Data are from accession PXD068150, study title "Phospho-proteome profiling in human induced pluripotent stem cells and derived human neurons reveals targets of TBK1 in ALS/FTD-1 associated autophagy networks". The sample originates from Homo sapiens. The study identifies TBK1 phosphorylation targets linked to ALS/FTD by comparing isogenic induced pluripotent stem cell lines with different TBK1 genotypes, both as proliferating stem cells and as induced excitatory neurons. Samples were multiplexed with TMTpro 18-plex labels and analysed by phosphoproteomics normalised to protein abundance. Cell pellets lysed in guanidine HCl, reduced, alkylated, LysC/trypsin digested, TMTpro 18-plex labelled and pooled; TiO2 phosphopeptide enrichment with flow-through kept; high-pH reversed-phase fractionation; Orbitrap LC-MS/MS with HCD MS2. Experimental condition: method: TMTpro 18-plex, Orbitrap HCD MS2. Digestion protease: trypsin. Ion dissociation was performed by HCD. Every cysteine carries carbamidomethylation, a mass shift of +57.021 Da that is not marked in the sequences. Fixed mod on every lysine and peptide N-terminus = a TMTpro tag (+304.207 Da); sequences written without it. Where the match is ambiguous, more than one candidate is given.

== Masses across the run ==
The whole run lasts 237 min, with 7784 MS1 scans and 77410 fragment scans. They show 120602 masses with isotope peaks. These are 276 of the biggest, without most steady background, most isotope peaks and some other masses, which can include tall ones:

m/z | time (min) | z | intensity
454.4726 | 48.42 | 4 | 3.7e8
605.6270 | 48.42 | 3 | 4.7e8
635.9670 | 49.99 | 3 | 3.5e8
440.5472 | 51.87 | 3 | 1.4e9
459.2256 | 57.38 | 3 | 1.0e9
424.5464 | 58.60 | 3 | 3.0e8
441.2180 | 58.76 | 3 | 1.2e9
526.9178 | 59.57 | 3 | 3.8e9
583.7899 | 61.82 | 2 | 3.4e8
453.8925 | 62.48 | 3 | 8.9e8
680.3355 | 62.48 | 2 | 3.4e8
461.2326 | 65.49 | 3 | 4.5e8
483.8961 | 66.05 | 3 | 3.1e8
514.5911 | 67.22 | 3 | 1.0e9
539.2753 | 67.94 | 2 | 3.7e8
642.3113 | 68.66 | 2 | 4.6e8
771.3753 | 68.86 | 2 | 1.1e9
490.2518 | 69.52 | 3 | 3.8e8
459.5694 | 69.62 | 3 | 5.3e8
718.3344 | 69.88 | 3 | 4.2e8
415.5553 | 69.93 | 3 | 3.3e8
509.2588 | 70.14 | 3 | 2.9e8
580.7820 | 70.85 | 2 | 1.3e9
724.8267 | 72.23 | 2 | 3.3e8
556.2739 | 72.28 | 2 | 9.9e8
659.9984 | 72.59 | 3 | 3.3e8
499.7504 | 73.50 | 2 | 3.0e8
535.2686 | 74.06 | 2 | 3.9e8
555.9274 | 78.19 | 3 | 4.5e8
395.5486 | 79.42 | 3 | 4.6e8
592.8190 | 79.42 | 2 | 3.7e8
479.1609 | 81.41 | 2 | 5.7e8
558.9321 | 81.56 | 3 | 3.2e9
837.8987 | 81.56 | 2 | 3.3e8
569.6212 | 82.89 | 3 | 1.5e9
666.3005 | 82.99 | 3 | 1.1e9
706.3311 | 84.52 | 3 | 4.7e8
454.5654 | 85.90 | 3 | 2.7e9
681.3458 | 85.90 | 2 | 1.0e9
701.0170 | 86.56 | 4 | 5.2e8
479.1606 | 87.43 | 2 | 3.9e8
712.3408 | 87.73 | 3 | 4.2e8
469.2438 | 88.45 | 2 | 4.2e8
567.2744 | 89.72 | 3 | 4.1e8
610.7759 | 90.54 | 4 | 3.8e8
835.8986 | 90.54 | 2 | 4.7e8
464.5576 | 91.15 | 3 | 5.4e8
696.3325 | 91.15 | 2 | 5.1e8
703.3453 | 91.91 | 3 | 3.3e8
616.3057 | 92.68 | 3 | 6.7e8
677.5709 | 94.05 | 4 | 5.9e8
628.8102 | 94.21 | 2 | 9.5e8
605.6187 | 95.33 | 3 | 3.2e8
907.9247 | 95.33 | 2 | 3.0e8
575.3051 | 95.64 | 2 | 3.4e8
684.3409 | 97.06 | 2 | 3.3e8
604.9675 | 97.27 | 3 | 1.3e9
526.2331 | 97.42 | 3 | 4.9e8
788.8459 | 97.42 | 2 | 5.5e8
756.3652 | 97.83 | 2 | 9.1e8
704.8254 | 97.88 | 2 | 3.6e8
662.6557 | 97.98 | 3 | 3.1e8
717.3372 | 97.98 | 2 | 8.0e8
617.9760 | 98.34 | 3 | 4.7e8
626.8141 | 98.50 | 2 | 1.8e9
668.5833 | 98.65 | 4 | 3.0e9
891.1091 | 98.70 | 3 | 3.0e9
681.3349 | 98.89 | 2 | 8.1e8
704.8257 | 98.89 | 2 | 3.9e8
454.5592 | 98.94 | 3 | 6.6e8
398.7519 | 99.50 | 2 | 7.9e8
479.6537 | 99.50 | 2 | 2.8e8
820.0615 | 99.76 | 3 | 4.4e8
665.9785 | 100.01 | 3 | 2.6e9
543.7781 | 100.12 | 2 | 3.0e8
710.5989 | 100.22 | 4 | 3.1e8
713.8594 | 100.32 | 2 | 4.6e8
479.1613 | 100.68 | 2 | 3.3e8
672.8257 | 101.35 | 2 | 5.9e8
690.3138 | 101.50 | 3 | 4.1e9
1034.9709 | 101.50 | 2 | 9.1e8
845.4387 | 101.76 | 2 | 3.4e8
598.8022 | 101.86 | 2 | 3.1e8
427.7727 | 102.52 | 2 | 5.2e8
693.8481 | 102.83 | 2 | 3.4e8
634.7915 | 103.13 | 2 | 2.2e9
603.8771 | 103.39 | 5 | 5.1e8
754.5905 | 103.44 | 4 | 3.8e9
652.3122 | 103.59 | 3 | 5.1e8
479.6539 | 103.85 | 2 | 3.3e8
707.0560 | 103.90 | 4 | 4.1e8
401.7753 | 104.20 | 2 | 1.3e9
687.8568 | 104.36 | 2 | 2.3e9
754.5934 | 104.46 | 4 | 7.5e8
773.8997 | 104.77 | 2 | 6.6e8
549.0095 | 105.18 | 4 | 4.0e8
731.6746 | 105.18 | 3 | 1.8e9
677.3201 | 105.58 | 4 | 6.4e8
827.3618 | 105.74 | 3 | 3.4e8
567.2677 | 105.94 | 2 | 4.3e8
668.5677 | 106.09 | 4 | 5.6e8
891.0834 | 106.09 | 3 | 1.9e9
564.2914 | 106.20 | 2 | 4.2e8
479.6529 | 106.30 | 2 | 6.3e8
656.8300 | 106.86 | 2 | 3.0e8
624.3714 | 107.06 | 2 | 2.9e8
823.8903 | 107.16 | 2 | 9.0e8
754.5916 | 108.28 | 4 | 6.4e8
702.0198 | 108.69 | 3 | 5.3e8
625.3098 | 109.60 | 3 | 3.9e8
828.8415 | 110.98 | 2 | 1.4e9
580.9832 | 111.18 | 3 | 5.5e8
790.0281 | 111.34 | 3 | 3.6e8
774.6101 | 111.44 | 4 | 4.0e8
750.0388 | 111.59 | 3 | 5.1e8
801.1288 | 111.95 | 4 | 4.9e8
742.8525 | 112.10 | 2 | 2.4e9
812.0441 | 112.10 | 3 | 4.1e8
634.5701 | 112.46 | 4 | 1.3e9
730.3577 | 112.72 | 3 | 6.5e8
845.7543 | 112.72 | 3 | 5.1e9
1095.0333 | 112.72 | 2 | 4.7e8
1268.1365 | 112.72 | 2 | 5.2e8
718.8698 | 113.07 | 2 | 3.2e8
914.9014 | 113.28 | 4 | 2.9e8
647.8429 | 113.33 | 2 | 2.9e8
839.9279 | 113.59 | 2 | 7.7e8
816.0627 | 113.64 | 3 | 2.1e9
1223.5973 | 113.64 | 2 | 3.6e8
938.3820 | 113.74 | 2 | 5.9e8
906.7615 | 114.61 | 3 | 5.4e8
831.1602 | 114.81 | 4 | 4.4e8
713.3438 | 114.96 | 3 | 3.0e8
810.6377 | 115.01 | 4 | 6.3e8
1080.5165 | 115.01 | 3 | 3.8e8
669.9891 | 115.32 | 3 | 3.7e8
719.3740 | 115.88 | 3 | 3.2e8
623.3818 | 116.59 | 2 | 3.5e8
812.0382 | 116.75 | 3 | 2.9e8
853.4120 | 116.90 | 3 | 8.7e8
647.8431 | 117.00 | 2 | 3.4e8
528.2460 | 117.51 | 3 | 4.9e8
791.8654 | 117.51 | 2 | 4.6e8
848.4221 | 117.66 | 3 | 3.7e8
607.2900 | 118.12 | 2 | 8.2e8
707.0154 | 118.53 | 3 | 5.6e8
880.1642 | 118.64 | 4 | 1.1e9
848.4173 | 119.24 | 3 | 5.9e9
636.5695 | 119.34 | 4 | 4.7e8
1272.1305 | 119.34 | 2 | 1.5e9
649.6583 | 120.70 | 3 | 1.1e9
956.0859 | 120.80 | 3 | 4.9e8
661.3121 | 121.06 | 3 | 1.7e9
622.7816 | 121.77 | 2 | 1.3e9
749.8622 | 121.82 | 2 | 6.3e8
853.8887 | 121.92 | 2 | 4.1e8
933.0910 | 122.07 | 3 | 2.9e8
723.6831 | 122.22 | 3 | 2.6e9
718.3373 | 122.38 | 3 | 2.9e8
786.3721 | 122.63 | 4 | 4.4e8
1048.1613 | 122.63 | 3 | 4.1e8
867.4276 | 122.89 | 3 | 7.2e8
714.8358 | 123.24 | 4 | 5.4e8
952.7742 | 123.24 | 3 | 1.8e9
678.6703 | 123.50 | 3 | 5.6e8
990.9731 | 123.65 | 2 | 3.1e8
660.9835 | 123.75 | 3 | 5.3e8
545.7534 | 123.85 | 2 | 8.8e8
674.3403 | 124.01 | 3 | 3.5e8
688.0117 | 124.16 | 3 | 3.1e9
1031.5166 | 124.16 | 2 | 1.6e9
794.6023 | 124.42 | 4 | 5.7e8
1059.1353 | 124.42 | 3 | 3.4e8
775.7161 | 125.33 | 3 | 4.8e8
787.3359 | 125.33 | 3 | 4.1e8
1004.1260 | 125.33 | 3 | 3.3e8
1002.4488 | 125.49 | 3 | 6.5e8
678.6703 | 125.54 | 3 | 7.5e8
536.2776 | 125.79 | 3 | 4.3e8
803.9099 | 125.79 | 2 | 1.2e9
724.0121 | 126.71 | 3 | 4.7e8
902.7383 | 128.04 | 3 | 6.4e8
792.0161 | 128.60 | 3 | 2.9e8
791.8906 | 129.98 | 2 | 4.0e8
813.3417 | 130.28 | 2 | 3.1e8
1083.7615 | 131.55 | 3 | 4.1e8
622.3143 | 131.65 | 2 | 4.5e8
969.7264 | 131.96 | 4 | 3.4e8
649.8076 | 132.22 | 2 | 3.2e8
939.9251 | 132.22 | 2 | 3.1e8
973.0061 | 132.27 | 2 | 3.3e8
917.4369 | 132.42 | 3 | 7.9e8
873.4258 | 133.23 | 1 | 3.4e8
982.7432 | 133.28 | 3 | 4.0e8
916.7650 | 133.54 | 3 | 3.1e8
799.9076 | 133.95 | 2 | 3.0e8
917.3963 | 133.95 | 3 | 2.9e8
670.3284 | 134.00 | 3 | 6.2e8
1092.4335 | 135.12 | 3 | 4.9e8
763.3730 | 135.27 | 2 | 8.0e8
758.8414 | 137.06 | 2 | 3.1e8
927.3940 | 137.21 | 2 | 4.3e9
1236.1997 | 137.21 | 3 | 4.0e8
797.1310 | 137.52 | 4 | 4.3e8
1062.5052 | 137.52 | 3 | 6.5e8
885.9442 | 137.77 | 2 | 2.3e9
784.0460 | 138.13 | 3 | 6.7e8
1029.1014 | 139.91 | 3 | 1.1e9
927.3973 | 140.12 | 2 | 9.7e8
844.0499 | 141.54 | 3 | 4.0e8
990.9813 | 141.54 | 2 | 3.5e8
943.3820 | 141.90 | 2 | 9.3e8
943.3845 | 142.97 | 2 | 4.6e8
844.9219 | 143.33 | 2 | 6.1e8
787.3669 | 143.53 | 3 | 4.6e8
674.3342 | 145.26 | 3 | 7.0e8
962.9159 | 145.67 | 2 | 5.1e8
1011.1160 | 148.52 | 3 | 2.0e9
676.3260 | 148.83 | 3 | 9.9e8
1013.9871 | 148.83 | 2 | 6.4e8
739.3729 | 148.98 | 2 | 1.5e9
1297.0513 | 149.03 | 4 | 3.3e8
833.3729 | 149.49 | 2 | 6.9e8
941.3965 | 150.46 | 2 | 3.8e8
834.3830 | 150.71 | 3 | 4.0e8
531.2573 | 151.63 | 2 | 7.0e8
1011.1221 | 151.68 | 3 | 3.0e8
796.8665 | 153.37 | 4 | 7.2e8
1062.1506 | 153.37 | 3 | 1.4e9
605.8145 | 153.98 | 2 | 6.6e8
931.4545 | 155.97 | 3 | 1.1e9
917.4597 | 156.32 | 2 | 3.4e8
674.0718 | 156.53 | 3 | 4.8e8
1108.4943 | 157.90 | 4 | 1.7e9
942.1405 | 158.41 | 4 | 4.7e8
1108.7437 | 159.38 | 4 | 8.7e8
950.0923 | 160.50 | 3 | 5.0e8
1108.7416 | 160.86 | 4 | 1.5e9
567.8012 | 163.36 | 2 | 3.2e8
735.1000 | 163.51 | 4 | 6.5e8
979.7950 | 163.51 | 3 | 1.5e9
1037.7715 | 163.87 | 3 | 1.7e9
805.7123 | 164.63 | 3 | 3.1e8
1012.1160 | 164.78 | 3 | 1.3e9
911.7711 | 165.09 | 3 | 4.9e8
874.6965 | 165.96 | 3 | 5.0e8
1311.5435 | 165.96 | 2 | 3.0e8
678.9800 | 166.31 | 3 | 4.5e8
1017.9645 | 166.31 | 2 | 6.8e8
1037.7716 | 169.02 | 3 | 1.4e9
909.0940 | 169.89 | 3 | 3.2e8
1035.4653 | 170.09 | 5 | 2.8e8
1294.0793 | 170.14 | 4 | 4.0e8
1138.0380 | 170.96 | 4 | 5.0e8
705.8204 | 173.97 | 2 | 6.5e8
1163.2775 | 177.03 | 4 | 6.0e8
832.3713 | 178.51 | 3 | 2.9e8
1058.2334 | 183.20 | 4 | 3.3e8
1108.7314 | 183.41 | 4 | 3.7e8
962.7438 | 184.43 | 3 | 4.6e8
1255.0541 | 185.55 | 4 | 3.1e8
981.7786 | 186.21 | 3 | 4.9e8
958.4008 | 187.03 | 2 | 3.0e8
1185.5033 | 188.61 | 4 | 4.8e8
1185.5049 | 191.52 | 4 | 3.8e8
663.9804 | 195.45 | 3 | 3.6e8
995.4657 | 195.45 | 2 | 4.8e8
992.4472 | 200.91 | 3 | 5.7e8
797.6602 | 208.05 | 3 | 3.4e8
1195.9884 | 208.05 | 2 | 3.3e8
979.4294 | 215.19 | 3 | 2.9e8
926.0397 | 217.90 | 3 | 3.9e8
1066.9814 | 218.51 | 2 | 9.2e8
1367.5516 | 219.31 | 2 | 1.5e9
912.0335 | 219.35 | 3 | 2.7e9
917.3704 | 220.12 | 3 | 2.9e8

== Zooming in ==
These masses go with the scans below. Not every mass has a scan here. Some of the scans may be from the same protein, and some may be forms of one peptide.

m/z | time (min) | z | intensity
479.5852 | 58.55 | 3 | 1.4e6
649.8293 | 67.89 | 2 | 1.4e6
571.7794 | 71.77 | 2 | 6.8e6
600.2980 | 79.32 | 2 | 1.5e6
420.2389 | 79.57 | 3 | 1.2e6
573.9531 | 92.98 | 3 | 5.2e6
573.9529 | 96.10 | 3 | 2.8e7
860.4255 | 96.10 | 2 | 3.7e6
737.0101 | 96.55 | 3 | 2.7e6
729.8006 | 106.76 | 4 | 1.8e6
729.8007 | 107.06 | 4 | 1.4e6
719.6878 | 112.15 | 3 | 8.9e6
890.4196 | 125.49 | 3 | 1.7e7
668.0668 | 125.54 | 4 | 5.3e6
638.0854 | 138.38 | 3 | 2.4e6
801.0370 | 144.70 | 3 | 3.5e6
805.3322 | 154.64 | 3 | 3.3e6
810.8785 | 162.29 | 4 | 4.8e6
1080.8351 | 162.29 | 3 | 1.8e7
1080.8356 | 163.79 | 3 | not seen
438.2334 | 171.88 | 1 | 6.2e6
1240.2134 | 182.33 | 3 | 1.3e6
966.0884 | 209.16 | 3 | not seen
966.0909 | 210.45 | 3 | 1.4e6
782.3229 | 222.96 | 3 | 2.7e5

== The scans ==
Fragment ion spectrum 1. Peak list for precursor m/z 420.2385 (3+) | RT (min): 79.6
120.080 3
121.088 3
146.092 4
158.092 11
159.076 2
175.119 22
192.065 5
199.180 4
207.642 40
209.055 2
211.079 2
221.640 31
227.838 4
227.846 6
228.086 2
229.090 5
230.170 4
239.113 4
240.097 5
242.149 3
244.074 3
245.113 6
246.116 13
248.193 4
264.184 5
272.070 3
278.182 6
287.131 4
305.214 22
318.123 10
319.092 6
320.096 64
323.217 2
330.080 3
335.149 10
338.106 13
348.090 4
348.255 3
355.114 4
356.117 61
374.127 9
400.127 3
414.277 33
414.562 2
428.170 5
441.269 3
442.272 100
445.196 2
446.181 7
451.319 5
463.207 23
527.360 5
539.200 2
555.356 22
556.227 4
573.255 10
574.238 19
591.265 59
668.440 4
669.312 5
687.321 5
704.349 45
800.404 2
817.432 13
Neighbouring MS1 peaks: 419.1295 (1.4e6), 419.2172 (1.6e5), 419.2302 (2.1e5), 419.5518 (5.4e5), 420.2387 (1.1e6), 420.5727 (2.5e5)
Annotation:
  158.09 y1-NH3
  175.12 y1
  221.64 b1 2+
  242.15 internal LQ
  278.18 b2 2+
  305.21 intact tag
  318.12 y2-NH3
  335.15 y2
  414.28 a1
  414.56 precursor-NH3 3+
  442.27 b1
  445.20 y3-H2O
  446.18 y3-NH3
  463.21 y3
  527.36 a2
  555.36 b2
  573.26 y4-H2O
  574.24 y4-NH3
  591.27 y4
  668.44 b3
  687.32 y5-NH3
  704.35 y5
  800.40 y6-NH3
  817.43 y6
Possible sequences:
- HLLQQCR - 99%

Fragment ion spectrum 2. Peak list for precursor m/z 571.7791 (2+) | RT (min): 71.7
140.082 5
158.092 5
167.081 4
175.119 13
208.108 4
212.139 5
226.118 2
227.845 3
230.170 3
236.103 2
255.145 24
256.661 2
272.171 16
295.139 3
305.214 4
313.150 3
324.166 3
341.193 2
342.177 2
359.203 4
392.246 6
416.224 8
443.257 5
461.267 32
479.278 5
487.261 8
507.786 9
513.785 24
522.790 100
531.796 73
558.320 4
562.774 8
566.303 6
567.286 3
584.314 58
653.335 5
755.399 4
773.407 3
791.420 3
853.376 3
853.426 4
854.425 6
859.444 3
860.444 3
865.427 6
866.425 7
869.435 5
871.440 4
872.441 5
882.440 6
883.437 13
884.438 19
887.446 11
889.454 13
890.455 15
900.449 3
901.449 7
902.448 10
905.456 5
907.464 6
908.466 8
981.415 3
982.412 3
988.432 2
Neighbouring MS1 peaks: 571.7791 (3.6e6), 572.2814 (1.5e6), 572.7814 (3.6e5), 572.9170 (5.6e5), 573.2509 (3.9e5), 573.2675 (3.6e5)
Annotation:
  158.09 y1-NH3
  175.12 y1
  226.12 internal PAG
  255.15 y2-NH3
  272.17 y2
  305.21 intact tag
  313.15 internal PAGS
  341.19 y3-H2O
  342.18 y3-NH3
  359.20 y3
  392.25 b1
  416.22 y4
  461.27 b2-H3PO4
  487.26 y5
  522.79 precursor-H3PO4 2+
  558.32 b3-H3PO4
  562.77 precursor-H2O 2+
  566.30 y6-H2O
  567.29 y6-NH3
  584.31 y6
  653.34 y7-H3PO4
  773.41 b6-H3PO4
  853.38 b6-H2O
Possible sequences:
- SS[Phospho]PAGSPR - 99%

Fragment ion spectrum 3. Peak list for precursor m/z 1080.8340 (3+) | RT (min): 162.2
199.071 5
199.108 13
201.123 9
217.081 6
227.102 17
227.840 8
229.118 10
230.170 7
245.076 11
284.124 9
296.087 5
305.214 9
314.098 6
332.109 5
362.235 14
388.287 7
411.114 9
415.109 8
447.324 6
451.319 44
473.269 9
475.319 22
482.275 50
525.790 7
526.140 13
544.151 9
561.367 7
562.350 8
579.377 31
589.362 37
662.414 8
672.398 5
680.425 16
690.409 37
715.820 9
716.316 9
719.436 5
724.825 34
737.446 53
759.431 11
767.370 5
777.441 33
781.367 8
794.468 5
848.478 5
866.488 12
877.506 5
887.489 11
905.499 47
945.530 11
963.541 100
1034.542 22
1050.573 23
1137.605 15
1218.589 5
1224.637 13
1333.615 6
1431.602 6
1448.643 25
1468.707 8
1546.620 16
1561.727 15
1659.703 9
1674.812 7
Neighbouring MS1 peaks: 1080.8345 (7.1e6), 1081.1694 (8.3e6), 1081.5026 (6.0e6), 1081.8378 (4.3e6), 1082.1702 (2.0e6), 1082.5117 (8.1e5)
Annotation:
  199.07 internal ES-H2O
  199.11 internal PE-CO
  201.12 internal DI-CO
  217.08 internal ES
  227.10 internal PE
  229.12 internal DI
  245.08 internal DE
  284.12 internal PEG
  305.21 intact tag
  314.10 internal DES-H2O
  332.11 internal DES
  362.24 b1
  447.32 a2
  451.32 y1
  473.27 y6-H2O 2+
  475.32 b2
  482.28 y6 2+
  525.79 y7 2+
  561.37 a3
  562.35 y2-NH3
  579.38 y2
  589.36 b3
  662.41 y3-H2O
  672.40 b4-H2O
  680.43 y3
  690.41 b4
  719.44 y4-H2O
  737.45 y4
  759.43 b5-H2O
  777.44 b5
  848.48 y5-H2O
  866.49 y5
  877.51 a6
  887.49 b6-H2O
  905.50 b6
  945.53 y6-H2O
  963.54 y6
  1034.54 b7
  1050.57 y7
  1137.61 y8
  1218.59 b9-H3PO4
  1224.64 y9
  1333.62 b10-H3PO4
  1431.60 b10
  1448.64 b11-H3PO4
  1468.71 y11
  1546.62 b11
  1561.73 b12-H3PO4
  1659.70 b12
  1674.81 b13-H3PO4
Possible sequences:
- GLNTSQES[Phospho]DDDILDESSSPEGTQK - 99%

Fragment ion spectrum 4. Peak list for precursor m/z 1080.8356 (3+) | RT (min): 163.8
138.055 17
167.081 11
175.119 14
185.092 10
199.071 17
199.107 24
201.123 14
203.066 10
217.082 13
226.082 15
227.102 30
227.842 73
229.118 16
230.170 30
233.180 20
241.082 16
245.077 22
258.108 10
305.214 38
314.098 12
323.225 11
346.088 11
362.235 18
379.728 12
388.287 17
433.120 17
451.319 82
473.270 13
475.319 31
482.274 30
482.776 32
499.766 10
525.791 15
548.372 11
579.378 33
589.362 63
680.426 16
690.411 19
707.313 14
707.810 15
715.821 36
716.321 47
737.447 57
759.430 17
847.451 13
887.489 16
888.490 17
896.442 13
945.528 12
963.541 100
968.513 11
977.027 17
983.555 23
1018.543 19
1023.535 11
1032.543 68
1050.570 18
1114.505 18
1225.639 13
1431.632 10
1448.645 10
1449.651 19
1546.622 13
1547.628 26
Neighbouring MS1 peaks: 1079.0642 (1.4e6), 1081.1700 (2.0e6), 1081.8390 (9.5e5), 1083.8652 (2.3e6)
The same precursor as scan 3, but 2 min later. A modification may sit on another residue here, which would move the fragments between the two sites. Recurring here: scan 3's y1, y2, y3, y4, y6, y6 2+, y7 and y7 2+.
Annotation:
  167.08 internal SP-H2O
  185.09 internal SP
  199.07 internal ES-H2O
  199.11 internal PE-CO
  201.12 internal DI-CO
  203.07 internal SD
  217.08 internal ES
  227.10 internal PE
  229.12 internal DI
  245.08 internal DE
  258.11 internal QE
  305.21 intact tag
  346.09 internal DDD
  362.24 b1
  433.12 internal SDDD
  451.32 y1
  473.27 y6-H2O 2+
  475.32 b2
  482.27 y6 2+
  482.78 y6 2+ isotope
  525.79 y7 2+
  579.38 y2
  589.36 b3
  680.43 y3
  690.41 b4
  737.45 y4
  759.43 b5-H3PO4
  887.49 b6-H3PO4
  888.49 b6-H3PO4 isotope
  896.44 y14-H2O 2+
  945.53 y6-H2O
  963.54 y6
  1050.57 y7
  1114.51 b7
  1431.63 y23-NH3 2+
  1448.65 b11-H3PO4
  1546.62 b11
Possible sequences:
- GLNTS[Phospho]QESDDDILDESSSPEGTQK - 95%

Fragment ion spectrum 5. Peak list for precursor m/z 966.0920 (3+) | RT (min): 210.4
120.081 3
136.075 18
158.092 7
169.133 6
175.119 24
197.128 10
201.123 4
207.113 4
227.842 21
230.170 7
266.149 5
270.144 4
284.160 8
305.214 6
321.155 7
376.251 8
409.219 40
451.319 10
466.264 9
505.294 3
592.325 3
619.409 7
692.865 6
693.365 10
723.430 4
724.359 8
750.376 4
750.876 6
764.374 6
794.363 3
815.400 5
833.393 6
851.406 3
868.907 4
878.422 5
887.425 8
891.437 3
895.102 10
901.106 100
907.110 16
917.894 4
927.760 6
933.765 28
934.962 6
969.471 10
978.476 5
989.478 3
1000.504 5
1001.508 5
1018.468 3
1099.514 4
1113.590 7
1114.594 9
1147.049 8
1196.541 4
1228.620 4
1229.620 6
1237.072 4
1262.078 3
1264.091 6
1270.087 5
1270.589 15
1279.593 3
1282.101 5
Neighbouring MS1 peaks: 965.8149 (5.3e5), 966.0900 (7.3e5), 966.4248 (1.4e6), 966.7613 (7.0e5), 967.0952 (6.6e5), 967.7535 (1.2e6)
Annotation:
  136.08 Imm-Y
  158.09 y1-NH3
  175.12 y1
  305.21 intact tag
  321.16 y2-NH3
  376.25 b1
  409.22 y3
  505.29 b2
  592.33 b3
  692.87 y11 2+
  724.36 y6
  750.38 y12 2+
  750.88 y12 2+ isotope
  764.37 b5
  833.39 b6-H3PO4
  887.43 y7
  917.89 y15-H2O 2+
  1000.50 y8
  1001.51 y8 isotope
  1113.59 y9
  1114.59 y9 isotope
  1228.62 y10
  1229.62 y10 isotope
Possible sequences:
- AESGDS[Phospho]LGS[Phospho]EDRDLLYSIDAYR - 99%

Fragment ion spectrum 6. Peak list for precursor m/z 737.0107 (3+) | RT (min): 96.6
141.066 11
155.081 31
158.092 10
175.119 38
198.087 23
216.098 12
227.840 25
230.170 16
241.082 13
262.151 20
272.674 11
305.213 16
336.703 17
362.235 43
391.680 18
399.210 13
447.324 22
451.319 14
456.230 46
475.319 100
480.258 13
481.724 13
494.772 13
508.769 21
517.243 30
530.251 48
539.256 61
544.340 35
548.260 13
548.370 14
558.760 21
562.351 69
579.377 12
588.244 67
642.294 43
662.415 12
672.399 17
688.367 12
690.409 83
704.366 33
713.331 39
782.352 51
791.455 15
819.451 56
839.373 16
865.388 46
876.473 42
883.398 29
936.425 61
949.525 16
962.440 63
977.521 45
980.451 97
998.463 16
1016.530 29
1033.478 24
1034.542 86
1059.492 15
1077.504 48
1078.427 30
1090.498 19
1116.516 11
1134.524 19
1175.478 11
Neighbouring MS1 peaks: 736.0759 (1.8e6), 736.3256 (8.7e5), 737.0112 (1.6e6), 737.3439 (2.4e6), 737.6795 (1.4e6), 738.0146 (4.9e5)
Annotation:
  155.08 internal GP
  158.09 y1-NH3
  175.12 y1
  198.09 internal SQ-H2O
  216.10 internal SQ
  262.15 y2
  305.21 intact tag
  362.24 b1
  391.68 y8-H3PO4 2+
  399.21 y3
  447.32 a2
  456.23 y4
  475.32 b2
  539.26 y11-H3PO4 2+
  544.34 b3-H2O
  562.35 b3
  588.24 y11 2+
  642.29 y6
  662.42 a4
  672.40 b4-H2O
  690.41 b4
  713.33 y7
  782.35 y8-H3PO4
  791.46 a5
  819.45 b5
  876.47 b6
  883.40 y9-H3PO4
  949.53 a7
  977.52 b7
  980.45 y10-H3PO4
  1016.53 b8-H2O
  1034.54 b8
  1077.50 y11-H3PO4
  1078.43 y10
  1134.52 y12-H3PO4
  1175.48 y11
Possible sequences:
- GLSQEGTGPPTS[Phospho]AGEGHSR - 99%

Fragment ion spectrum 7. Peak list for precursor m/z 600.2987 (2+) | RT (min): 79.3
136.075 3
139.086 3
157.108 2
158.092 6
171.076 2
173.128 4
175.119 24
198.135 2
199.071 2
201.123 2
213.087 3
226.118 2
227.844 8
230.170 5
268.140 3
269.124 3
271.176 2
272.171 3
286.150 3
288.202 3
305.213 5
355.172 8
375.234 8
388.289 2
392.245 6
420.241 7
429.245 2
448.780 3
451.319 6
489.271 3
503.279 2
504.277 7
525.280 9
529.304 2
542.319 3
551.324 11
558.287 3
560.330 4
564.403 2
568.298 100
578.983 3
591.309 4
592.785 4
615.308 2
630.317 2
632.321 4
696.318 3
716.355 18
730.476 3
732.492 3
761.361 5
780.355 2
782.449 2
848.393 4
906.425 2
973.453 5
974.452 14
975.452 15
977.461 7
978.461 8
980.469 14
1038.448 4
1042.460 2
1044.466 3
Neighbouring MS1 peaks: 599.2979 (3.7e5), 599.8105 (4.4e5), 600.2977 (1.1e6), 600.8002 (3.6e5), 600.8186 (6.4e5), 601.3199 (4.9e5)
Annotation:
  157.11 y1-H2O
  158.09 y1-NH3
  175.12 y1
  271.18 y2-NH3
  288.20 y2
  305.21 intact tag
  375.23 y3
  392.25 a1
  420.24 b1
  503.28 b2-CH4SO
  504.28 y4
  568.30 precursor-CH4SO 2+
  615.31 y5-H2O
  632.32 b3-CH4SO
  696.32 b3
  716.36 y6-CH4SO
  761.36 b4-CH4SO
  780.36 y6
  848.39 b5-CH4SO
Possible sequences:
- DM[Oxidation]EESIR - 99%

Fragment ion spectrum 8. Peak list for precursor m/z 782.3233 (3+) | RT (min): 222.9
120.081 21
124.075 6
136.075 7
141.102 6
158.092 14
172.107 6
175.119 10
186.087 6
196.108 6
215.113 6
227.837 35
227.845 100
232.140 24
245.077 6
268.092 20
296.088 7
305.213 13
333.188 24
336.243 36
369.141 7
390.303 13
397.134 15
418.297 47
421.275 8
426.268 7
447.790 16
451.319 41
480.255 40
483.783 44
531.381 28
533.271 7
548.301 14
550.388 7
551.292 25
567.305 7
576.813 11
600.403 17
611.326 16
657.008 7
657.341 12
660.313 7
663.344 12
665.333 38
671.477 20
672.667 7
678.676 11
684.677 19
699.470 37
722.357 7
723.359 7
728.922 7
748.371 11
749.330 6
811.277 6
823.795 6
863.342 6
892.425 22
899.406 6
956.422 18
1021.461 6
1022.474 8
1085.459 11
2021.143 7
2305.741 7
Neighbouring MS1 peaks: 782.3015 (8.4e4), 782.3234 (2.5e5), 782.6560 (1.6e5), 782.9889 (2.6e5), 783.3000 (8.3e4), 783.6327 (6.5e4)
Annotation:
  120.08 Imm-F
  158.09 y1-NH3
  175.12 y1
  215.11 y2-NH3
  232.14 y2
  305.21 intact tag
  333.19 y3
  390.30 a1
  418.30 b1
  480.26 y4
  531.38 b2
  551.29 y5
  600.40 b3-H3PO4
  665.33 y6
  699.47 b4-H3PO4
  748.37 y7-CH4SO
  892.43 y9-CH4SO
  899.41 y8
  956.42 y9
  1021.46 y10-CH4SO
  1085.46 y10
Possible sequences:
- LLS[Phospho]VT[Phospho]S[Phospho]DEGSM[Oxidation]NAFTGR - 98%

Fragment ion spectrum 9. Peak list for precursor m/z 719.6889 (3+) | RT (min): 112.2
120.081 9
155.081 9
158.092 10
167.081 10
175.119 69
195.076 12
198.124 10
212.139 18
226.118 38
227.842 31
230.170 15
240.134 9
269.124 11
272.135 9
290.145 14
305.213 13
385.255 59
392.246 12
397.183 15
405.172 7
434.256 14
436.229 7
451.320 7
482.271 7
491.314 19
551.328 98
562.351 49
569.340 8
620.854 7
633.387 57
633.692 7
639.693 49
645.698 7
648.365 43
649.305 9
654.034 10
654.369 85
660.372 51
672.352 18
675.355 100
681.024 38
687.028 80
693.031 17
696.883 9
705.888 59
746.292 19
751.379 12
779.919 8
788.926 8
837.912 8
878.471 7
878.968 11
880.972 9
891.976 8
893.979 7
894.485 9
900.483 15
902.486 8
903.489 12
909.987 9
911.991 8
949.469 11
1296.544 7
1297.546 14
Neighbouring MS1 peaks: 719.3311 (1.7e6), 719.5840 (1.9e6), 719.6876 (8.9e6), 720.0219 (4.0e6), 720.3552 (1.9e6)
Annotation:
  158.09 y1-NH3
  175.12 y1
  305.21 intact tag
  385.26 y3
  434.26 b1
  551.33 y5-H3PO4
  620.85 b6 2+
  649.31 y5
  687.03 precursor-H3PO4 3+
  705.89 b8-H3PO4 2+
  751.38 b4
  837.91 b10-H3PO4 2+
Possible sequences:
- ETSEGKTS[Phospho]PS[Phospho]PIR - 90%
- ETSEGKT[Phospho]SPS[Phospho]PIR - 5%

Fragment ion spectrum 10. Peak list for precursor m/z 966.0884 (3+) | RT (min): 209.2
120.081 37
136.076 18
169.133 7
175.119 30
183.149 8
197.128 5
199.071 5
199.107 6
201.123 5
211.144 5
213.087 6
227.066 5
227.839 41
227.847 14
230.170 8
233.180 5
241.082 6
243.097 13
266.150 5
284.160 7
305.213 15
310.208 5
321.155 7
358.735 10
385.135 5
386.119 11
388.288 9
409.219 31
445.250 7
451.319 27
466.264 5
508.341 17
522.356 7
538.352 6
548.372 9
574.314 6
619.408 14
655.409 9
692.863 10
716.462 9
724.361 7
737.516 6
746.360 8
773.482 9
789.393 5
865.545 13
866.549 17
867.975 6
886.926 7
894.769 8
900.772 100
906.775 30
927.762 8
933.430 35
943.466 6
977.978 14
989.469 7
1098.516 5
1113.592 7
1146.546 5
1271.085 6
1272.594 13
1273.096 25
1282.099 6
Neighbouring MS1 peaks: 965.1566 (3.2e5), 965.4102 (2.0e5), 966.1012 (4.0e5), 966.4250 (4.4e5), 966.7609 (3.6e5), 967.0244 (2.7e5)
Same precursor as scan 5. A modification may sit on another residue here, which would move the fragments between the two sites. Recurring here: scan 5's y1, y3, y6, y9 and y11 2+.
Annotation:
  136.08 Imm-Y
  175.12 y1
  305.21 intact tag
  321.16 y2-NH3
  409.22 y3
  574.31 b3-H3PO4
  692.86 y11 2+
  724.36 y6
  746.36 b5-H3PO4
  886.93 y15 2+
  933.43 precursor-H3PO4 3+
  943.47 y16 2+
  977.98 y17-H3PO4 2+
  1113.59 y9
Possible sequences:
- AES[Phospho]GDS[Phospho]LGSEDRDLLYSIDAYR - 90%

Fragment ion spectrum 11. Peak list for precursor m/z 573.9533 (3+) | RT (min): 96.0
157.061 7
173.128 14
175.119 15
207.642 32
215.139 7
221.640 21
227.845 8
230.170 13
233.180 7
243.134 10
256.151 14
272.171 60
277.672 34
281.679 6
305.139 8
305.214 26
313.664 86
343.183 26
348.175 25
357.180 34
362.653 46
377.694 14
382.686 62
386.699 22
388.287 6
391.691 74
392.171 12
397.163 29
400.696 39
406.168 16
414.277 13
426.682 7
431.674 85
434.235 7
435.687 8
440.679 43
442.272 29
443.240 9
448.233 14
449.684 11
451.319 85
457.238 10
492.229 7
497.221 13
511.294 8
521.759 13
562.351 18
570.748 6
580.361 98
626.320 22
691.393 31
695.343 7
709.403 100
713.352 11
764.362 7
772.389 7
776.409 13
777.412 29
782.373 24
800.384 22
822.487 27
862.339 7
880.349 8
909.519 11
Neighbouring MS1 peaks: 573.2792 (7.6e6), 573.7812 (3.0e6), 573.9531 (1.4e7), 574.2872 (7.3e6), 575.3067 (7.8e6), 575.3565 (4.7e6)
Annotation:
  215.14 internal LE-CO
  221.64 b1 2+
  243.13 internal LE
  256.15 b2-H3PO4 2+
  281.68 y2-H2O 2+
  305.14 b2 2+
  305.21 intact tag
  313.66 b3-H3PO4 2+
  357.18 b4-H3PO4 2+
  362.65 b3 2+
  397.16 b4-H2O 2+
  400.70 b5-H3PO4 2+
  406.17 b4 2+
  414.28 a1
  440.68 b5-H2O 2+
  442.27 b1
  449.68 b5 2+
  451.32 y1
  457.24 b6-H3PO4 2+
  497.22 b6-H2O 2+
  511.29 b2-H3PO4
  521.76 b7-H3PO4 2+
  562.35 y2-H2O
  570.75 b7 2+
  580.36 y2
  626.32 b3-H3PO4
  691.39 y3-H2O
  709.40 y3
  713.35 b4-H3PO4
  800.38 b5-H3PO4
  822.49 y4
  880.35 b5-H2O
  909.52 y5
Possible sequences:
- HS[Phospho]DSSLEEK - 99%

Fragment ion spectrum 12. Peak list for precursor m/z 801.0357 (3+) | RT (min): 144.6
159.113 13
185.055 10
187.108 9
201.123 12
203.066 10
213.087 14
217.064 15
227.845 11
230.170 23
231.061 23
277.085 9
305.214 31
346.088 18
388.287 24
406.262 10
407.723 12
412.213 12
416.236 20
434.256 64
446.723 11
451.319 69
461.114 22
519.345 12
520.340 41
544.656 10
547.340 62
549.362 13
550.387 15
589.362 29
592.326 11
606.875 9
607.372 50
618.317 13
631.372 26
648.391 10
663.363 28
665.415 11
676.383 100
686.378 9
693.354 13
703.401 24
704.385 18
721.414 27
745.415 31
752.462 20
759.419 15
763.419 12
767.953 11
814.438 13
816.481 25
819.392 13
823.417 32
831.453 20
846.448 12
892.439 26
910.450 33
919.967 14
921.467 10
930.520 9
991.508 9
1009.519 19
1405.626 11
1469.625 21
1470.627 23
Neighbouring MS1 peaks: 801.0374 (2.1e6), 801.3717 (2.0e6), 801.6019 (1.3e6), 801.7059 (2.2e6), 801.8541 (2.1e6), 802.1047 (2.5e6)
Annotation:
  159.11 internal SV-CO
  187.11 internal SV
  203.07 internal DD-CO
  231.06 internal DD
  277.09 internal EM[Oxidation]
  305.21 intact tag
  346.09 internal DDD
  406.26 a1
  434.26 b1
  451.32 y1
  461.11 internal DDDD
  519.35 a2
  520.34 y2-H3PO4
  547.34 b2
  607.37 y3-H3PO4
  618.32 y2
  648.39 a3
  676.38 b3
  721.41 y4-H3PO4
  759.42 b4-CH4SO
  819.39 y4
  823.42 b4
  846.45 b5-CH4SO
  892.44 b5-H2O
  910.45 b5
  991.51 b6-H2O
  1009.52 b6
  1405.63 b10-CH4SO
  1469.63 b10
  1470.63 b10 isotope
Possible sequences:
- EIEM[Oxidation]SVDDDDINSS[Phospho]K - 99%

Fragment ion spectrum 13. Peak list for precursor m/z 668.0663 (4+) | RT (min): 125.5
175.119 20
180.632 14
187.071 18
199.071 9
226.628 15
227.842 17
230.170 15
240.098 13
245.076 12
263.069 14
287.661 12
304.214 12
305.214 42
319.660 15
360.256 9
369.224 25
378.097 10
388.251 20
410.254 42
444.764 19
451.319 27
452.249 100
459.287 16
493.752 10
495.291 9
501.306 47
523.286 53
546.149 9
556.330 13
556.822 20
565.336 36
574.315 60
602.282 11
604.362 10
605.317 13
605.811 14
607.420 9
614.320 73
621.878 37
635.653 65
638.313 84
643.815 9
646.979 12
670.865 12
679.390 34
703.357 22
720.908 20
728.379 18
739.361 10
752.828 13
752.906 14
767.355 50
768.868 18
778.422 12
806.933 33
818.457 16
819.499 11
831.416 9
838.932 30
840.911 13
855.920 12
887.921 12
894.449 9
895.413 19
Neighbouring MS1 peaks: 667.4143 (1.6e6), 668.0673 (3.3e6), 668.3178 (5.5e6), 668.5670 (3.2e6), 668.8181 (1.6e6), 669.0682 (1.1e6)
Annotation:
  187.07 internal AD
  245.08 internal DE
  263.07 internal DM[Oxidation]
  304.21 y2 2+
  305.21 intact tag
  378.10 internal DM[Oxidation]D
  410.25 y4 2+
  444.76 y5-H3PO4 2+
  451.32 y1
  452.25 b1
  459.29 b2-CH4SO
  493.75 y5 2+
  495.29 a2
  501.31 y6-H3PO4 2+
  523.29 b2
  565.34 y7-H3PO4 2+
  574.32 b3-CH4SO
  605.32 y7-H2O 2+
  605.81 y7-NH3 2+
  607.42 y2
  614.32 y7 2+
  621.88 y8-H3PO4 2+
  638.31 b3
  670.87 y8 2+
  679.39 y9-H3PO4 2+
  703.36 b4-CH4SO
  728.38 y9 2+
  739.36 a4
  752.91 y10-H3PO4 2+
  767.36 b4
  819.50 y4
  831.42 b5-CH4SO
  838.93 y12-H3PO4 2+
  855.92 y12-CH4SO 2+
  887.92 y12 2+
  895.41 b5
Possible sequences:
- M[Oxidation]ADEQGDM[Oxidation]DLQIS[Phospho]PDRK - 99%

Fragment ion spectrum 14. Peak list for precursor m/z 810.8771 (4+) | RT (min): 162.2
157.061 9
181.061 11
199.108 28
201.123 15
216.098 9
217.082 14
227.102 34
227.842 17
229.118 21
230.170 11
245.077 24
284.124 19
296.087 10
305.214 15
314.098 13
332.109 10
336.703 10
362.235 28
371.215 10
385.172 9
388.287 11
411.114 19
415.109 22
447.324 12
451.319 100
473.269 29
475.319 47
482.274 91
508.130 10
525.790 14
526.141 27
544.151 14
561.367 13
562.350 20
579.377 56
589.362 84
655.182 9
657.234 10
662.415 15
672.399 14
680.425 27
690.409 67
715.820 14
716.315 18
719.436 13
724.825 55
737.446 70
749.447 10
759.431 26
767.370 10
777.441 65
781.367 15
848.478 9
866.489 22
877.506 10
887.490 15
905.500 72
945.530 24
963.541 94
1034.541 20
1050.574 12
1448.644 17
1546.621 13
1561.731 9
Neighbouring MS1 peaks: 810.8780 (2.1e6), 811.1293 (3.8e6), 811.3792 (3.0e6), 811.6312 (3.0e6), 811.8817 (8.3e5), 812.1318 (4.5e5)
The same neutral mass as scan 3, at another charge and at about the same time. Shared peaks include scan 3's y2, y3, y4, y5, y6, y6 2+, y7 and y7 2+.
Annotation:
  199.11 internal PE-CO
  201.12 internal DI-CO
  216.10 internal NT
  217.08 internal ES
  227.10 internal PE
  229.12 internal DI
  245.08 internal DE
  284.12 internal PEG
  305.21 intact tag
  314.10 internal DES-H2O
  332.11 internal DES
  362.24 b1
  385.17 internal PEGT
  447.32 a2
  451.32 y1
  473.27 y6-H2O 2+
  475.32 b2
  482.27 y6 2+
  525.79 y7 2+
  561.37 a3
  562.35 y2-NH3
  579.38 y2
  589.36 b3
  662.42 y3-H2O
  672.40 b4-H2O
  680.43 y3
  690.41 b4
  719.44 y4-H2O
  737.45 y4
  749.45 a5
  759.43 b5-H2O
  777.44 b5
  848.48 y5-H2O
  866.49 y5
  877.51 a6
  887.49 b6-H2O
  905.50 b6
  945.53 y6-H2O
  963.54 y6
  1034.54 b7
  1050.57 y7
  1448.64 b11-H3PO4
  1546.62 b11
  1561.73 b12-H3PO4
Possible sequences:
- GLNTSQES[Phospho]DDDILDESSSPEGTQK - 99%

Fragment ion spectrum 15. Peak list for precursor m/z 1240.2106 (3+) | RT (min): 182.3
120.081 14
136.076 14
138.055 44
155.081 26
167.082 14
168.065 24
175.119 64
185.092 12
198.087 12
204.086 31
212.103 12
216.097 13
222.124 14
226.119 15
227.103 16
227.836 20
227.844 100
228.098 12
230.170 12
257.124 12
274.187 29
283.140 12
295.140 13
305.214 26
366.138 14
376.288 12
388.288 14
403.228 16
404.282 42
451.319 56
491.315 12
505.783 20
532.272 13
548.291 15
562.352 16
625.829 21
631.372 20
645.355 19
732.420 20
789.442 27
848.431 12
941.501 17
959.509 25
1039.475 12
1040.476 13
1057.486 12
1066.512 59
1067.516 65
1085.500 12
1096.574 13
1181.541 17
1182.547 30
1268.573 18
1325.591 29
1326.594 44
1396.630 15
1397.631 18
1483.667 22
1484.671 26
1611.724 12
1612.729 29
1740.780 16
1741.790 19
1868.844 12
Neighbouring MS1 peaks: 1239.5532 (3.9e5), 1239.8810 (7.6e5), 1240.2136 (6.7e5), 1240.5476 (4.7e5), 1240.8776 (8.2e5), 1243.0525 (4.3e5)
Annotation:
  136.08 Imm-Y
  175.12 y1
  198.09 internal GAS-H2O
  212.10 internal GPG
  216.10 internal GAS
  226.12 internal PGA
  257.12 internal AGAG
  274.19 y2
  283.14 internal GPGA
  305.21 intact tag
  376.29 a1
  403.23 y3
  404.28 b1
  491.32 b2
  532.27 y4
  562.35 b3
  631.37 b4-H3PO4
  645.36 y5
  732.42 b5-H3PO4
  789.44 b6-H3PO4
  1057.49 b8-H2O
  1066.51 y9
  1067.52 y9 isotope
  1181.54 y10
  1182.55 y10 isotope
  1268.57 y11
  1325.59 y12
  1326.59 y12 isotope
  1396.63 y13
  1397.63 y13 isotope
  1483.67 y14
  1484.67 y14 isotope
  1611.72 y16
  1612.73 y16 isotope
Possible sequences:
- VSAS[Phospho]TGTSPGPGASAS[Phospho]AGAGAGASAGSN[Deamidated]GSNYLEEVR selected as M+1 - 90%

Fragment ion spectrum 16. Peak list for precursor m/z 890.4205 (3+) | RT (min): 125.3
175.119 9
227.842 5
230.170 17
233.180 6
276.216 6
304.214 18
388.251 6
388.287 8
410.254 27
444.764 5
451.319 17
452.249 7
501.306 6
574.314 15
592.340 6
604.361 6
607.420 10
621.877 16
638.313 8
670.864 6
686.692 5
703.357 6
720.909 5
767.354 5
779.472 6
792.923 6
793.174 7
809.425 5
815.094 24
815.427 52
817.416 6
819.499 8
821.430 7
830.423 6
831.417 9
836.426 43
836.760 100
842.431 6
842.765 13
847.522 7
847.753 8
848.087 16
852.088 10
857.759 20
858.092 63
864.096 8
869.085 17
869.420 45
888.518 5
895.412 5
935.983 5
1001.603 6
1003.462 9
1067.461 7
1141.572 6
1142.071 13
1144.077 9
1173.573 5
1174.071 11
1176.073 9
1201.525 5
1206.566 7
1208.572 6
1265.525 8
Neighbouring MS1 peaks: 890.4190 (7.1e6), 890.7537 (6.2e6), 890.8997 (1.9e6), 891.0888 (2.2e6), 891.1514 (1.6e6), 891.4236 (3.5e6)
The same neutral mass as scan 13, at another charge and at about the same time. The peaks in common include scan 13's b4, b5, y1, y2, y2 2+, y4, y4 2+ and y8 2+.
Annotation:
  304.21 y2 2+
  410.25 y4 2+
  444.76 y5-H3PO4 2+
  451.32 y1
  452.25 b1
  501.31 y6-H3PO4 2+
  574.31 b3-CH4SO
  607.42 y2
  621.88 y8-H3PO4 2+
  638.31 b3
  670.86 y8 2+
  703.36 b4-CH4SO
  767.35 b4
  819.50 y4
  831.42 b5-CH4SO
  857.76 precursor-H3PO4 3+
  869.09 precursor-CH4SO 3+
  869.42 precursor-CH4SO 3+ isotope
  888.52 y5-H3PO4
  895.41 b5
  1001.60 y6-H3PO4
  1003.46 b7-CH4SO
  1067.46 b7
  1265.53 b9-CH4SO
Possible sequences:
- M[Oxidation]ADEQGDM[Oxidation]DLQIS[Phospho]PDRK - 99%

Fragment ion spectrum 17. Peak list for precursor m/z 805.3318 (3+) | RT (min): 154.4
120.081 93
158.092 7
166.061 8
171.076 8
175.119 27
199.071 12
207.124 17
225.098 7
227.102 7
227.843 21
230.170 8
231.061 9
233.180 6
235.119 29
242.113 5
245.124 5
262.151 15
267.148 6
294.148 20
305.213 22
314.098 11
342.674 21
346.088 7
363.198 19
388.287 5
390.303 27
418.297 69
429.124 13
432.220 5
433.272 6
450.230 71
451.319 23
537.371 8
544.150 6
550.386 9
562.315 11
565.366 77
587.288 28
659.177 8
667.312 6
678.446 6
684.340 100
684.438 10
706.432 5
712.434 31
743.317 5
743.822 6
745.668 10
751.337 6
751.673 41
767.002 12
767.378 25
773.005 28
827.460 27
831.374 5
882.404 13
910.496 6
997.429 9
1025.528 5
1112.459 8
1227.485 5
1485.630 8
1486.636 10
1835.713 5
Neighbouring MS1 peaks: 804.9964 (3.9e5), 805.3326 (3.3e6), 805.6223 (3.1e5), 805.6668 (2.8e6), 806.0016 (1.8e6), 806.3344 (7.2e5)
Annotation:
  120.08 Imm-F
  158.09 y1-NH3
  175.12 y1
  207.12 internal PH-CO
  225.10 internal HS
  231.06 internal DD
  235.12 internal PH
  245.12 y2-NH3
  262.15 y2
  294.15 y5 2+
  305.21 intact tag
  342.67 y6 2+
  346.09 internal DDD
  363.20 y3
  390.30 a1
  418.30 b1
  432.22 y4-H2O
  450.23 y4
  537.37 a2
  565.37 b2
  587.29 y5
  667.31 y6-NH3
  684.34 y6
  684.44 a3
  712.43 b3
  767.38 y7-CH4SO
  827.46 b4
  831.37 y7
  882.40 y8-CH4SO
  910.50 b5-H3PO4
  997.43 y9-CH4SO
  1025.53 b6-H3PO4
  1112.46 y10-CH4SO
  1227.49 y11-CH4SO
  1485.63 b10-H3PO4
  1486.64 b10-H3PO4 isotope
Possible sequences:
- IFFDT[Phospho]DDDDDM[Oxidation]PHSTSR - 99%

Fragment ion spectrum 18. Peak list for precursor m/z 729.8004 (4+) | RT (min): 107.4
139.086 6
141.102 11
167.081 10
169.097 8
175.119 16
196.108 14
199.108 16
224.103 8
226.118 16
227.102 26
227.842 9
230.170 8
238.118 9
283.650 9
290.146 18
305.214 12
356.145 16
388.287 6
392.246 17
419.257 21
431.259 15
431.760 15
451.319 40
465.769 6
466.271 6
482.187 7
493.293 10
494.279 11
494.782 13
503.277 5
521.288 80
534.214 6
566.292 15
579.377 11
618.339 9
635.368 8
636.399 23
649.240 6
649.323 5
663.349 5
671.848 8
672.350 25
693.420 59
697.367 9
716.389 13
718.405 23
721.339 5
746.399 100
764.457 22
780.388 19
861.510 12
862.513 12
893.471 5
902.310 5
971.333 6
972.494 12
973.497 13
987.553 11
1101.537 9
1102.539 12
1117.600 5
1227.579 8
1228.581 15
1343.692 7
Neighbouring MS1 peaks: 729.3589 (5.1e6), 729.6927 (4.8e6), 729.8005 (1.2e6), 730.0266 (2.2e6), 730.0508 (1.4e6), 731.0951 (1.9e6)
Annotation:
  175.12 y1
  290.15 y2
  305.21 intact tag
  419.26 b1
  534.21 y4
  566.29 b2
  649.24 y5
  716.39 b4-CH4SO
  780.39 b4
  893.47 b5
Possible sequences:
- NM[Oxidation]VDLVNTHHLHS[Phospho]S[Phospho]SDDEDDR - 30%
- NM[Oxidation]VDLVNTHHLHS[Phospho]SS[Phospho]DDEDDR - 25%
- NM[Oxidation]VDLVNTHHLHSS[Phospho]S[Phospho]DDEDDR - 20%
- NM[Oxidation]VDLVNT[Phospho]HHLHS[Phospho]SSDDEDDR - 5%

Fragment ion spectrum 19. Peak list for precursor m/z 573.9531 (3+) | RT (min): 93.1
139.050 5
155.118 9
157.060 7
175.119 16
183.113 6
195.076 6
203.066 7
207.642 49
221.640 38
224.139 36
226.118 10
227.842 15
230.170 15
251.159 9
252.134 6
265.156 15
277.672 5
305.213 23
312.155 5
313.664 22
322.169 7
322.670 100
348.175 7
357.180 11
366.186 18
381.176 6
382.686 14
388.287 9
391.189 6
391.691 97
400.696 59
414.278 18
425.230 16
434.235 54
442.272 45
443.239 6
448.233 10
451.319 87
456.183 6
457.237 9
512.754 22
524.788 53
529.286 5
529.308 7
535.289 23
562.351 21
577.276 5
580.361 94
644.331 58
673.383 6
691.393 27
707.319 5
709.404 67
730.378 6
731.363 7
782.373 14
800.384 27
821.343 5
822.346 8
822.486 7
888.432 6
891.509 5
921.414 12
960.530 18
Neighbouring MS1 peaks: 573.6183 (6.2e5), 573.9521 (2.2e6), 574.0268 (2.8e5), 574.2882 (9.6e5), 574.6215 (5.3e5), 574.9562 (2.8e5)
The same precursor as scan 11, but 3 min earlier. A modification may sit on another residue here, which would move the fragments between the two sites. The peaks in common include that scan's b1, b1 2+, y1, y2, y3 and y4.
Annotation:
  203.07 internal SD
  221.64 b1 2+
  265.16 b2 2+
  305.21 intact tag
  313.66 b3-H2O 2+
  322.67 b3 2+
  357.18 b4-H2O 2+
  366.19 b4 2+
  400.70 b5-H3PO4 2+
  414.28 a1
  442.27 b1
  451.32 y1
  457.24 b6-H3PO4 2+
  529.31 b2
  562.35 y2-H2O
  580.36 y2
  644.33 b3
  691.39 y3-H2O
  709.40 y3
  731.36 b4
  800.38 b5-H3PO4
  822.49 y4
  891.51 y5-H3PO4
Possible sequences:
- HSDSS[Phospho]LEEK - 95%

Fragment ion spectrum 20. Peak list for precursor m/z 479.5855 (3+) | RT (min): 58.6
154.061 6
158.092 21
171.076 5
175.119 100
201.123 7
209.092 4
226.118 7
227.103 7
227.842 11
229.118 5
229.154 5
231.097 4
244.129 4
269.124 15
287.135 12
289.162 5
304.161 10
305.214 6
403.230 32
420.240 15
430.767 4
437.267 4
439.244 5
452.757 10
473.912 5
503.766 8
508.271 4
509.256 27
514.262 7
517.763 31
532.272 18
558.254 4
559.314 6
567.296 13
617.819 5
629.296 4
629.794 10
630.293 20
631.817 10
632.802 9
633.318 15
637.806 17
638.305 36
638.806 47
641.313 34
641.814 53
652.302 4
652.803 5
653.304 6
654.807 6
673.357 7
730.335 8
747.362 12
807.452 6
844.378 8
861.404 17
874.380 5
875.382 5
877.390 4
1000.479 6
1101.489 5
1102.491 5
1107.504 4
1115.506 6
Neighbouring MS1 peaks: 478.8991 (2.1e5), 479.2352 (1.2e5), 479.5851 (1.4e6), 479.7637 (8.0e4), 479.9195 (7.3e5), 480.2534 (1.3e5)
Annotation:
  158.09 y1-NH3
  175.12 y1
  201.12 internal EV-CO
  229.12 internal EV
  231.10 internal TE
  287.14 y2-NH3
  304.16 y2
  305.21 intact tag
  403.23 y3
  420.24 b1
  473.91 precursor-NH3 3+
  509.26 y8 2+
  514.26 y4-H2O
  517.76 b6 2+
  532.27 y4
  559.31 b2-NH3
  567.30 b7 2+
  631.82 b8 2+
  633.32 y5
  673.36 b3-NH3
  730.34 y6-NH3
  747.36 y6
  844.38 y7-NH3
  861.40 y7
  1000.48 y8-NH3
Possible sequences:
- DRNNTEVER - 99%

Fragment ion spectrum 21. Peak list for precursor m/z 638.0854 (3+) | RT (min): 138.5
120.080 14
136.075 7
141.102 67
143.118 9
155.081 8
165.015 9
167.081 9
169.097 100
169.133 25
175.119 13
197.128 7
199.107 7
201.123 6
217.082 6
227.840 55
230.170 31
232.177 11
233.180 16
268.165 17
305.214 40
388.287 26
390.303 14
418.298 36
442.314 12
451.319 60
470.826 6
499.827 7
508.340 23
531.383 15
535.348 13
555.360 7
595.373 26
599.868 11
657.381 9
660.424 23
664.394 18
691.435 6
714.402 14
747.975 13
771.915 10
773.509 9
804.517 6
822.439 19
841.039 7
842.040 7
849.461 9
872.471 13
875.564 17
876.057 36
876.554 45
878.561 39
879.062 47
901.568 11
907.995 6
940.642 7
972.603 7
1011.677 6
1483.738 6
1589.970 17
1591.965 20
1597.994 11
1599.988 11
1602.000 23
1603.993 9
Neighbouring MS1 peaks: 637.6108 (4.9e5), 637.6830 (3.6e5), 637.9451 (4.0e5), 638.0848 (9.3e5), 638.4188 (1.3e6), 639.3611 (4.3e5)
Annotation:
  305.21 intact tag
  390.30 a1
  418.30 b1
  442.31 y2 2+
  451.32 y1
  470.83 y3 2+
  531.38 b2
  660.42 b3
  691.44 y7 2+
  747.98 y8 2+
  773.51 b4
  901.57 b5
  940.64 y3
  972.60 b6
  1011.68 y4
Possible sequences:
- LIELQAGKK - 99%

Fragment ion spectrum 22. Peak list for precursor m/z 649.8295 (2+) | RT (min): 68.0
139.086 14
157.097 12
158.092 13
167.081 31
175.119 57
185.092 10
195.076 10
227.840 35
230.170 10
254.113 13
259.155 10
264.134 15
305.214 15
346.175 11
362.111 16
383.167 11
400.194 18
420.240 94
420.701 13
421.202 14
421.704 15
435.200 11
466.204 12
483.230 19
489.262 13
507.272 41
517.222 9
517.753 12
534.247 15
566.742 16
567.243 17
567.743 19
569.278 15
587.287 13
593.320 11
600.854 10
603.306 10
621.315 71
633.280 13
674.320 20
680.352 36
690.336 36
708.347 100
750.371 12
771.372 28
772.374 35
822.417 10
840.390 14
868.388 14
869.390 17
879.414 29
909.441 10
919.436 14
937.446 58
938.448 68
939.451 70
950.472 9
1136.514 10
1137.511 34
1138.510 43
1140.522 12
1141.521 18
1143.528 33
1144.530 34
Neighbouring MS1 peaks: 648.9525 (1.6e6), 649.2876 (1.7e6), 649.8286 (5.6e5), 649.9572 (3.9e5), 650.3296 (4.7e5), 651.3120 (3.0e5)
Annotation:
  158.09 y1-NH3
  175.12 y1
  305.21 intact tag
  420.24 b1
  750.37 y7
  822.42 b5
  879.41 y8
  950.47 b6
Possible sequences:
- DESSVQSSR - 90%

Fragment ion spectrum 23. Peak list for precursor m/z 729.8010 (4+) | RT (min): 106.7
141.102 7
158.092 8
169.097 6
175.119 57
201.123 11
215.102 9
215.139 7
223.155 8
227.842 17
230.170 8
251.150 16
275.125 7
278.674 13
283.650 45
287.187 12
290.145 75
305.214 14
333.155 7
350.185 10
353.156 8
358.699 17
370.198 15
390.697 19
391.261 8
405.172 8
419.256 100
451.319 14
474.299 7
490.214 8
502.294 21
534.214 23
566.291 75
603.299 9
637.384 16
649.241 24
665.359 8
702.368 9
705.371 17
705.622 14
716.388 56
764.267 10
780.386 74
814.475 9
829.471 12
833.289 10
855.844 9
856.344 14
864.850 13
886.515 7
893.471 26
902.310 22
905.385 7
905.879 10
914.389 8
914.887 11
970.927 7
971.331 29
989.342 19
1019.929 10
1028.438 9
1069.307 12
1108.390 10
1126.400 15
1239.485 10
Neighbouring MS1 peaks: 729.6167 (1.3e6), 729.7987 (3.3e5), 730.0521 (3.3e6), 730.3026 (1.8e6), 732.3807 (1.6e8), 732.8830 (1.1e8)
Annotation:
  158.09 y1-NH3
  175.12 y1
  215.10 internal VD
  223.16 internal HL-CO
  251.15 internal HL
  275.13 internal HH
  290.15 y2
  305.21 intact tag
  353.16 internal NTH
  391.26 a1
  405.17 y3
  419.26 b1
  490.21 internal NTHH
  502.29 b2-CH4SO
  534.21 y4
  566.29 b2
  649.24 y5
  665.36 b3
  716.39 b4-CH4SO
  764.27 y6
  780.39 b4
  829.47 b5-CH4SO
  833.29 y7-H3PO4
  893.47 b5
Possible sequences:
- NM[Oxidation]VDLVNTHHLHSS[Phospho]S[Phospho]DDEDDR - 45%
- NM[Oxidation]VDLVNTHHLHS[Phospho]SS[Phospho]DDEDDR - 35%
- NM[Oxidation]VDLVNTHHLHS[Phospho]S[Phospho]SDDEDDR - 10%

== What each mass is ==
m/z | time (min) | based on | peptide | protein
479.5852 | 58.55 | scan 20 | DRNNTEVER | RNF213
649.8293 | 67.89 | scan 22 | DESSVQSSR | ANK2
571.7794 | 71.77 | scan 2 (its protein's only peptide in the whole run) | SS[Phospho]PAGSPR | PAK6 (rests on one peptide)
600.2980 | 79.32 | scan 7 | DM[Oxidation]EESIR | PRKCSH
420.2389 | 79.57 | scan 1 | HLLQQCR | PPP6R1
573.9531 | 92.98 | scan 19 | HSDSS[Phospho]LEEK | ARHGEF16
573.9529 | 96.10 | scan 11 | HS[Phospho]DSSLEEK | ARHGEF16
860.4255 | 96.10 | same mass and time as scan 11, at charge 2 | HS[Phospho]DSSLEEK | ARHGEF16
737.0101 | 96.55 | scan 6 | GLSQEGTGPPTS[Phospho]AGEGHSR | RNF213
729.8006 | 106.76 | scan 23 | NM[Oxidation]VDLVNTHHLHSS[Phospho]S[Phospho]DDEDDR (site uncertain) | PPP6R1
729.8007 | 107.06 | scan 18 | NM[Oxidation]VDLVNTHHLHS[Phospho]S[Phospho]SDDEDDR (site uncertain) | PPP6R1
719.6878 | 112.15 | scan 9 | ETSEGKTS[Phospho]PS[Phospho]PIR (site uncertain) | KAT6B
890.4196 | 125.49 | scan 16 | M[Oxidation]ADEQGDM[Oxidation]DLQIS[Phospho]PDRK | ANK2
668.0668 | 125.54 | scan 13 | M[Oxidation]ADEQGDM[Oxidation]DLQIS[Phospho]PDRK | ANK2
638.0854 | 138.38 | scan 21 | LIELQAGKK | PRKCSH
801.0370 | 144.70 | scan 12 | EIEM[Oxidation]SVDDDDINSS[Phospho]K | ANLN
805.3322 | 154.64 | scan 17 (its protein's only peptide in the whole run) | IFFDT[Phospho]DDDDDM[Oxidation]PHSTSR | PJA1 (rests on one peptide)
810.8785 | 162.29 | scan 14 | GLNTSQES[Phospho]DDDILDESSSPEGTQK | ARHGEF16
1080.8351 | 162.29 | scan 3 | GLNTSQES[Phospho]DDDILDESSSPEGTQK | ARHGEF16
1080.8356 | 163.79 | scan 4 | GLNTS[Phospho]QESDDDILDESSSPEGTQK | ARHGEF16
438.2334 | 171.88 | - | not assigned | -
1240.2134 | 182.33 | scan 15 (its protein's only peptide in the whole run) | VSAS[Phospho]TGTSPGPGASAS[Phospho]AGAGAGASAGSN[Deamidated]GSNYLEEVR selected as M+1 | PJA1 (rests on one peptide)
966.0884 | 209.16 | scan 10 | AES[Phospho]GDS[Phospho]LGSEDRDLLYSIDAYR | ANLN
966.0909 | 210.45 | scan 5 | AESGDS[Phospho]LGS[Phospho]EDRDLLYSIDAYR | ANLN
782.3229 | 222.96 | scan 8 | LLS[Phospho]VT[Phospho]S[Phospho]DEGSM[Oxidation]NAFTGR | KAT6B

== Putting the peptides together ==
- Scans 1, 18 and 23: 2 peptides of Serine/threonine-protein phosphatase 6 regulatory subunit 1 (PPP6R1, Q9UPN7). These scans cover residues 432-438 and 517-537 of its 881 residues.
- Scans 3, 4, 11, 14 and 19: 2 peptides of Rho guanine nucleotide exchange factor 16 (ARHGEF16, Q5VV41). These scans cover residues 5-13 and 223-246 of its 709 residues.
- Scans 5, 10 and 12: 2 peptides of Anillin (ANLN, Q9NQW6). These scans cover residues 549-563 and 656-677 of its 1124 residues.
- Scans 6 and 20: 2 peptides of E3 ubiquitin-protein ligase RNF213 (RNF213, Q63HN8). These scans cover residues 215-233 and 1600-1608 of its 5207 residues.
- Scans 7 and 21: 2 peptides of Glucosidase 2 subunit beta (PRKCSH, P14314). These scans cover residues 159-167 and 386-392 of its 528 residues.
- Scans 8 and 9: 2 peptides of Histone acetyltransferase KAT6B (KAT6B, Q8WYB5). These scans cover residues 353-369 and 1294-1306 of its 2073 residues.
- Scans 13, 16 and 22: 2 peptides of Ankyrin-2 (ANK2, Q01484). These scans cover residues 1574-1582 and 2115-2131 of its 3957 residues.
- Scans 15 and 17: 2 peptides of E3 ubiquitin-protein ligase Praja-1 (PJA1, Q8NG27). These scans cover residues 273-289 and 409-445 of its 643 residues.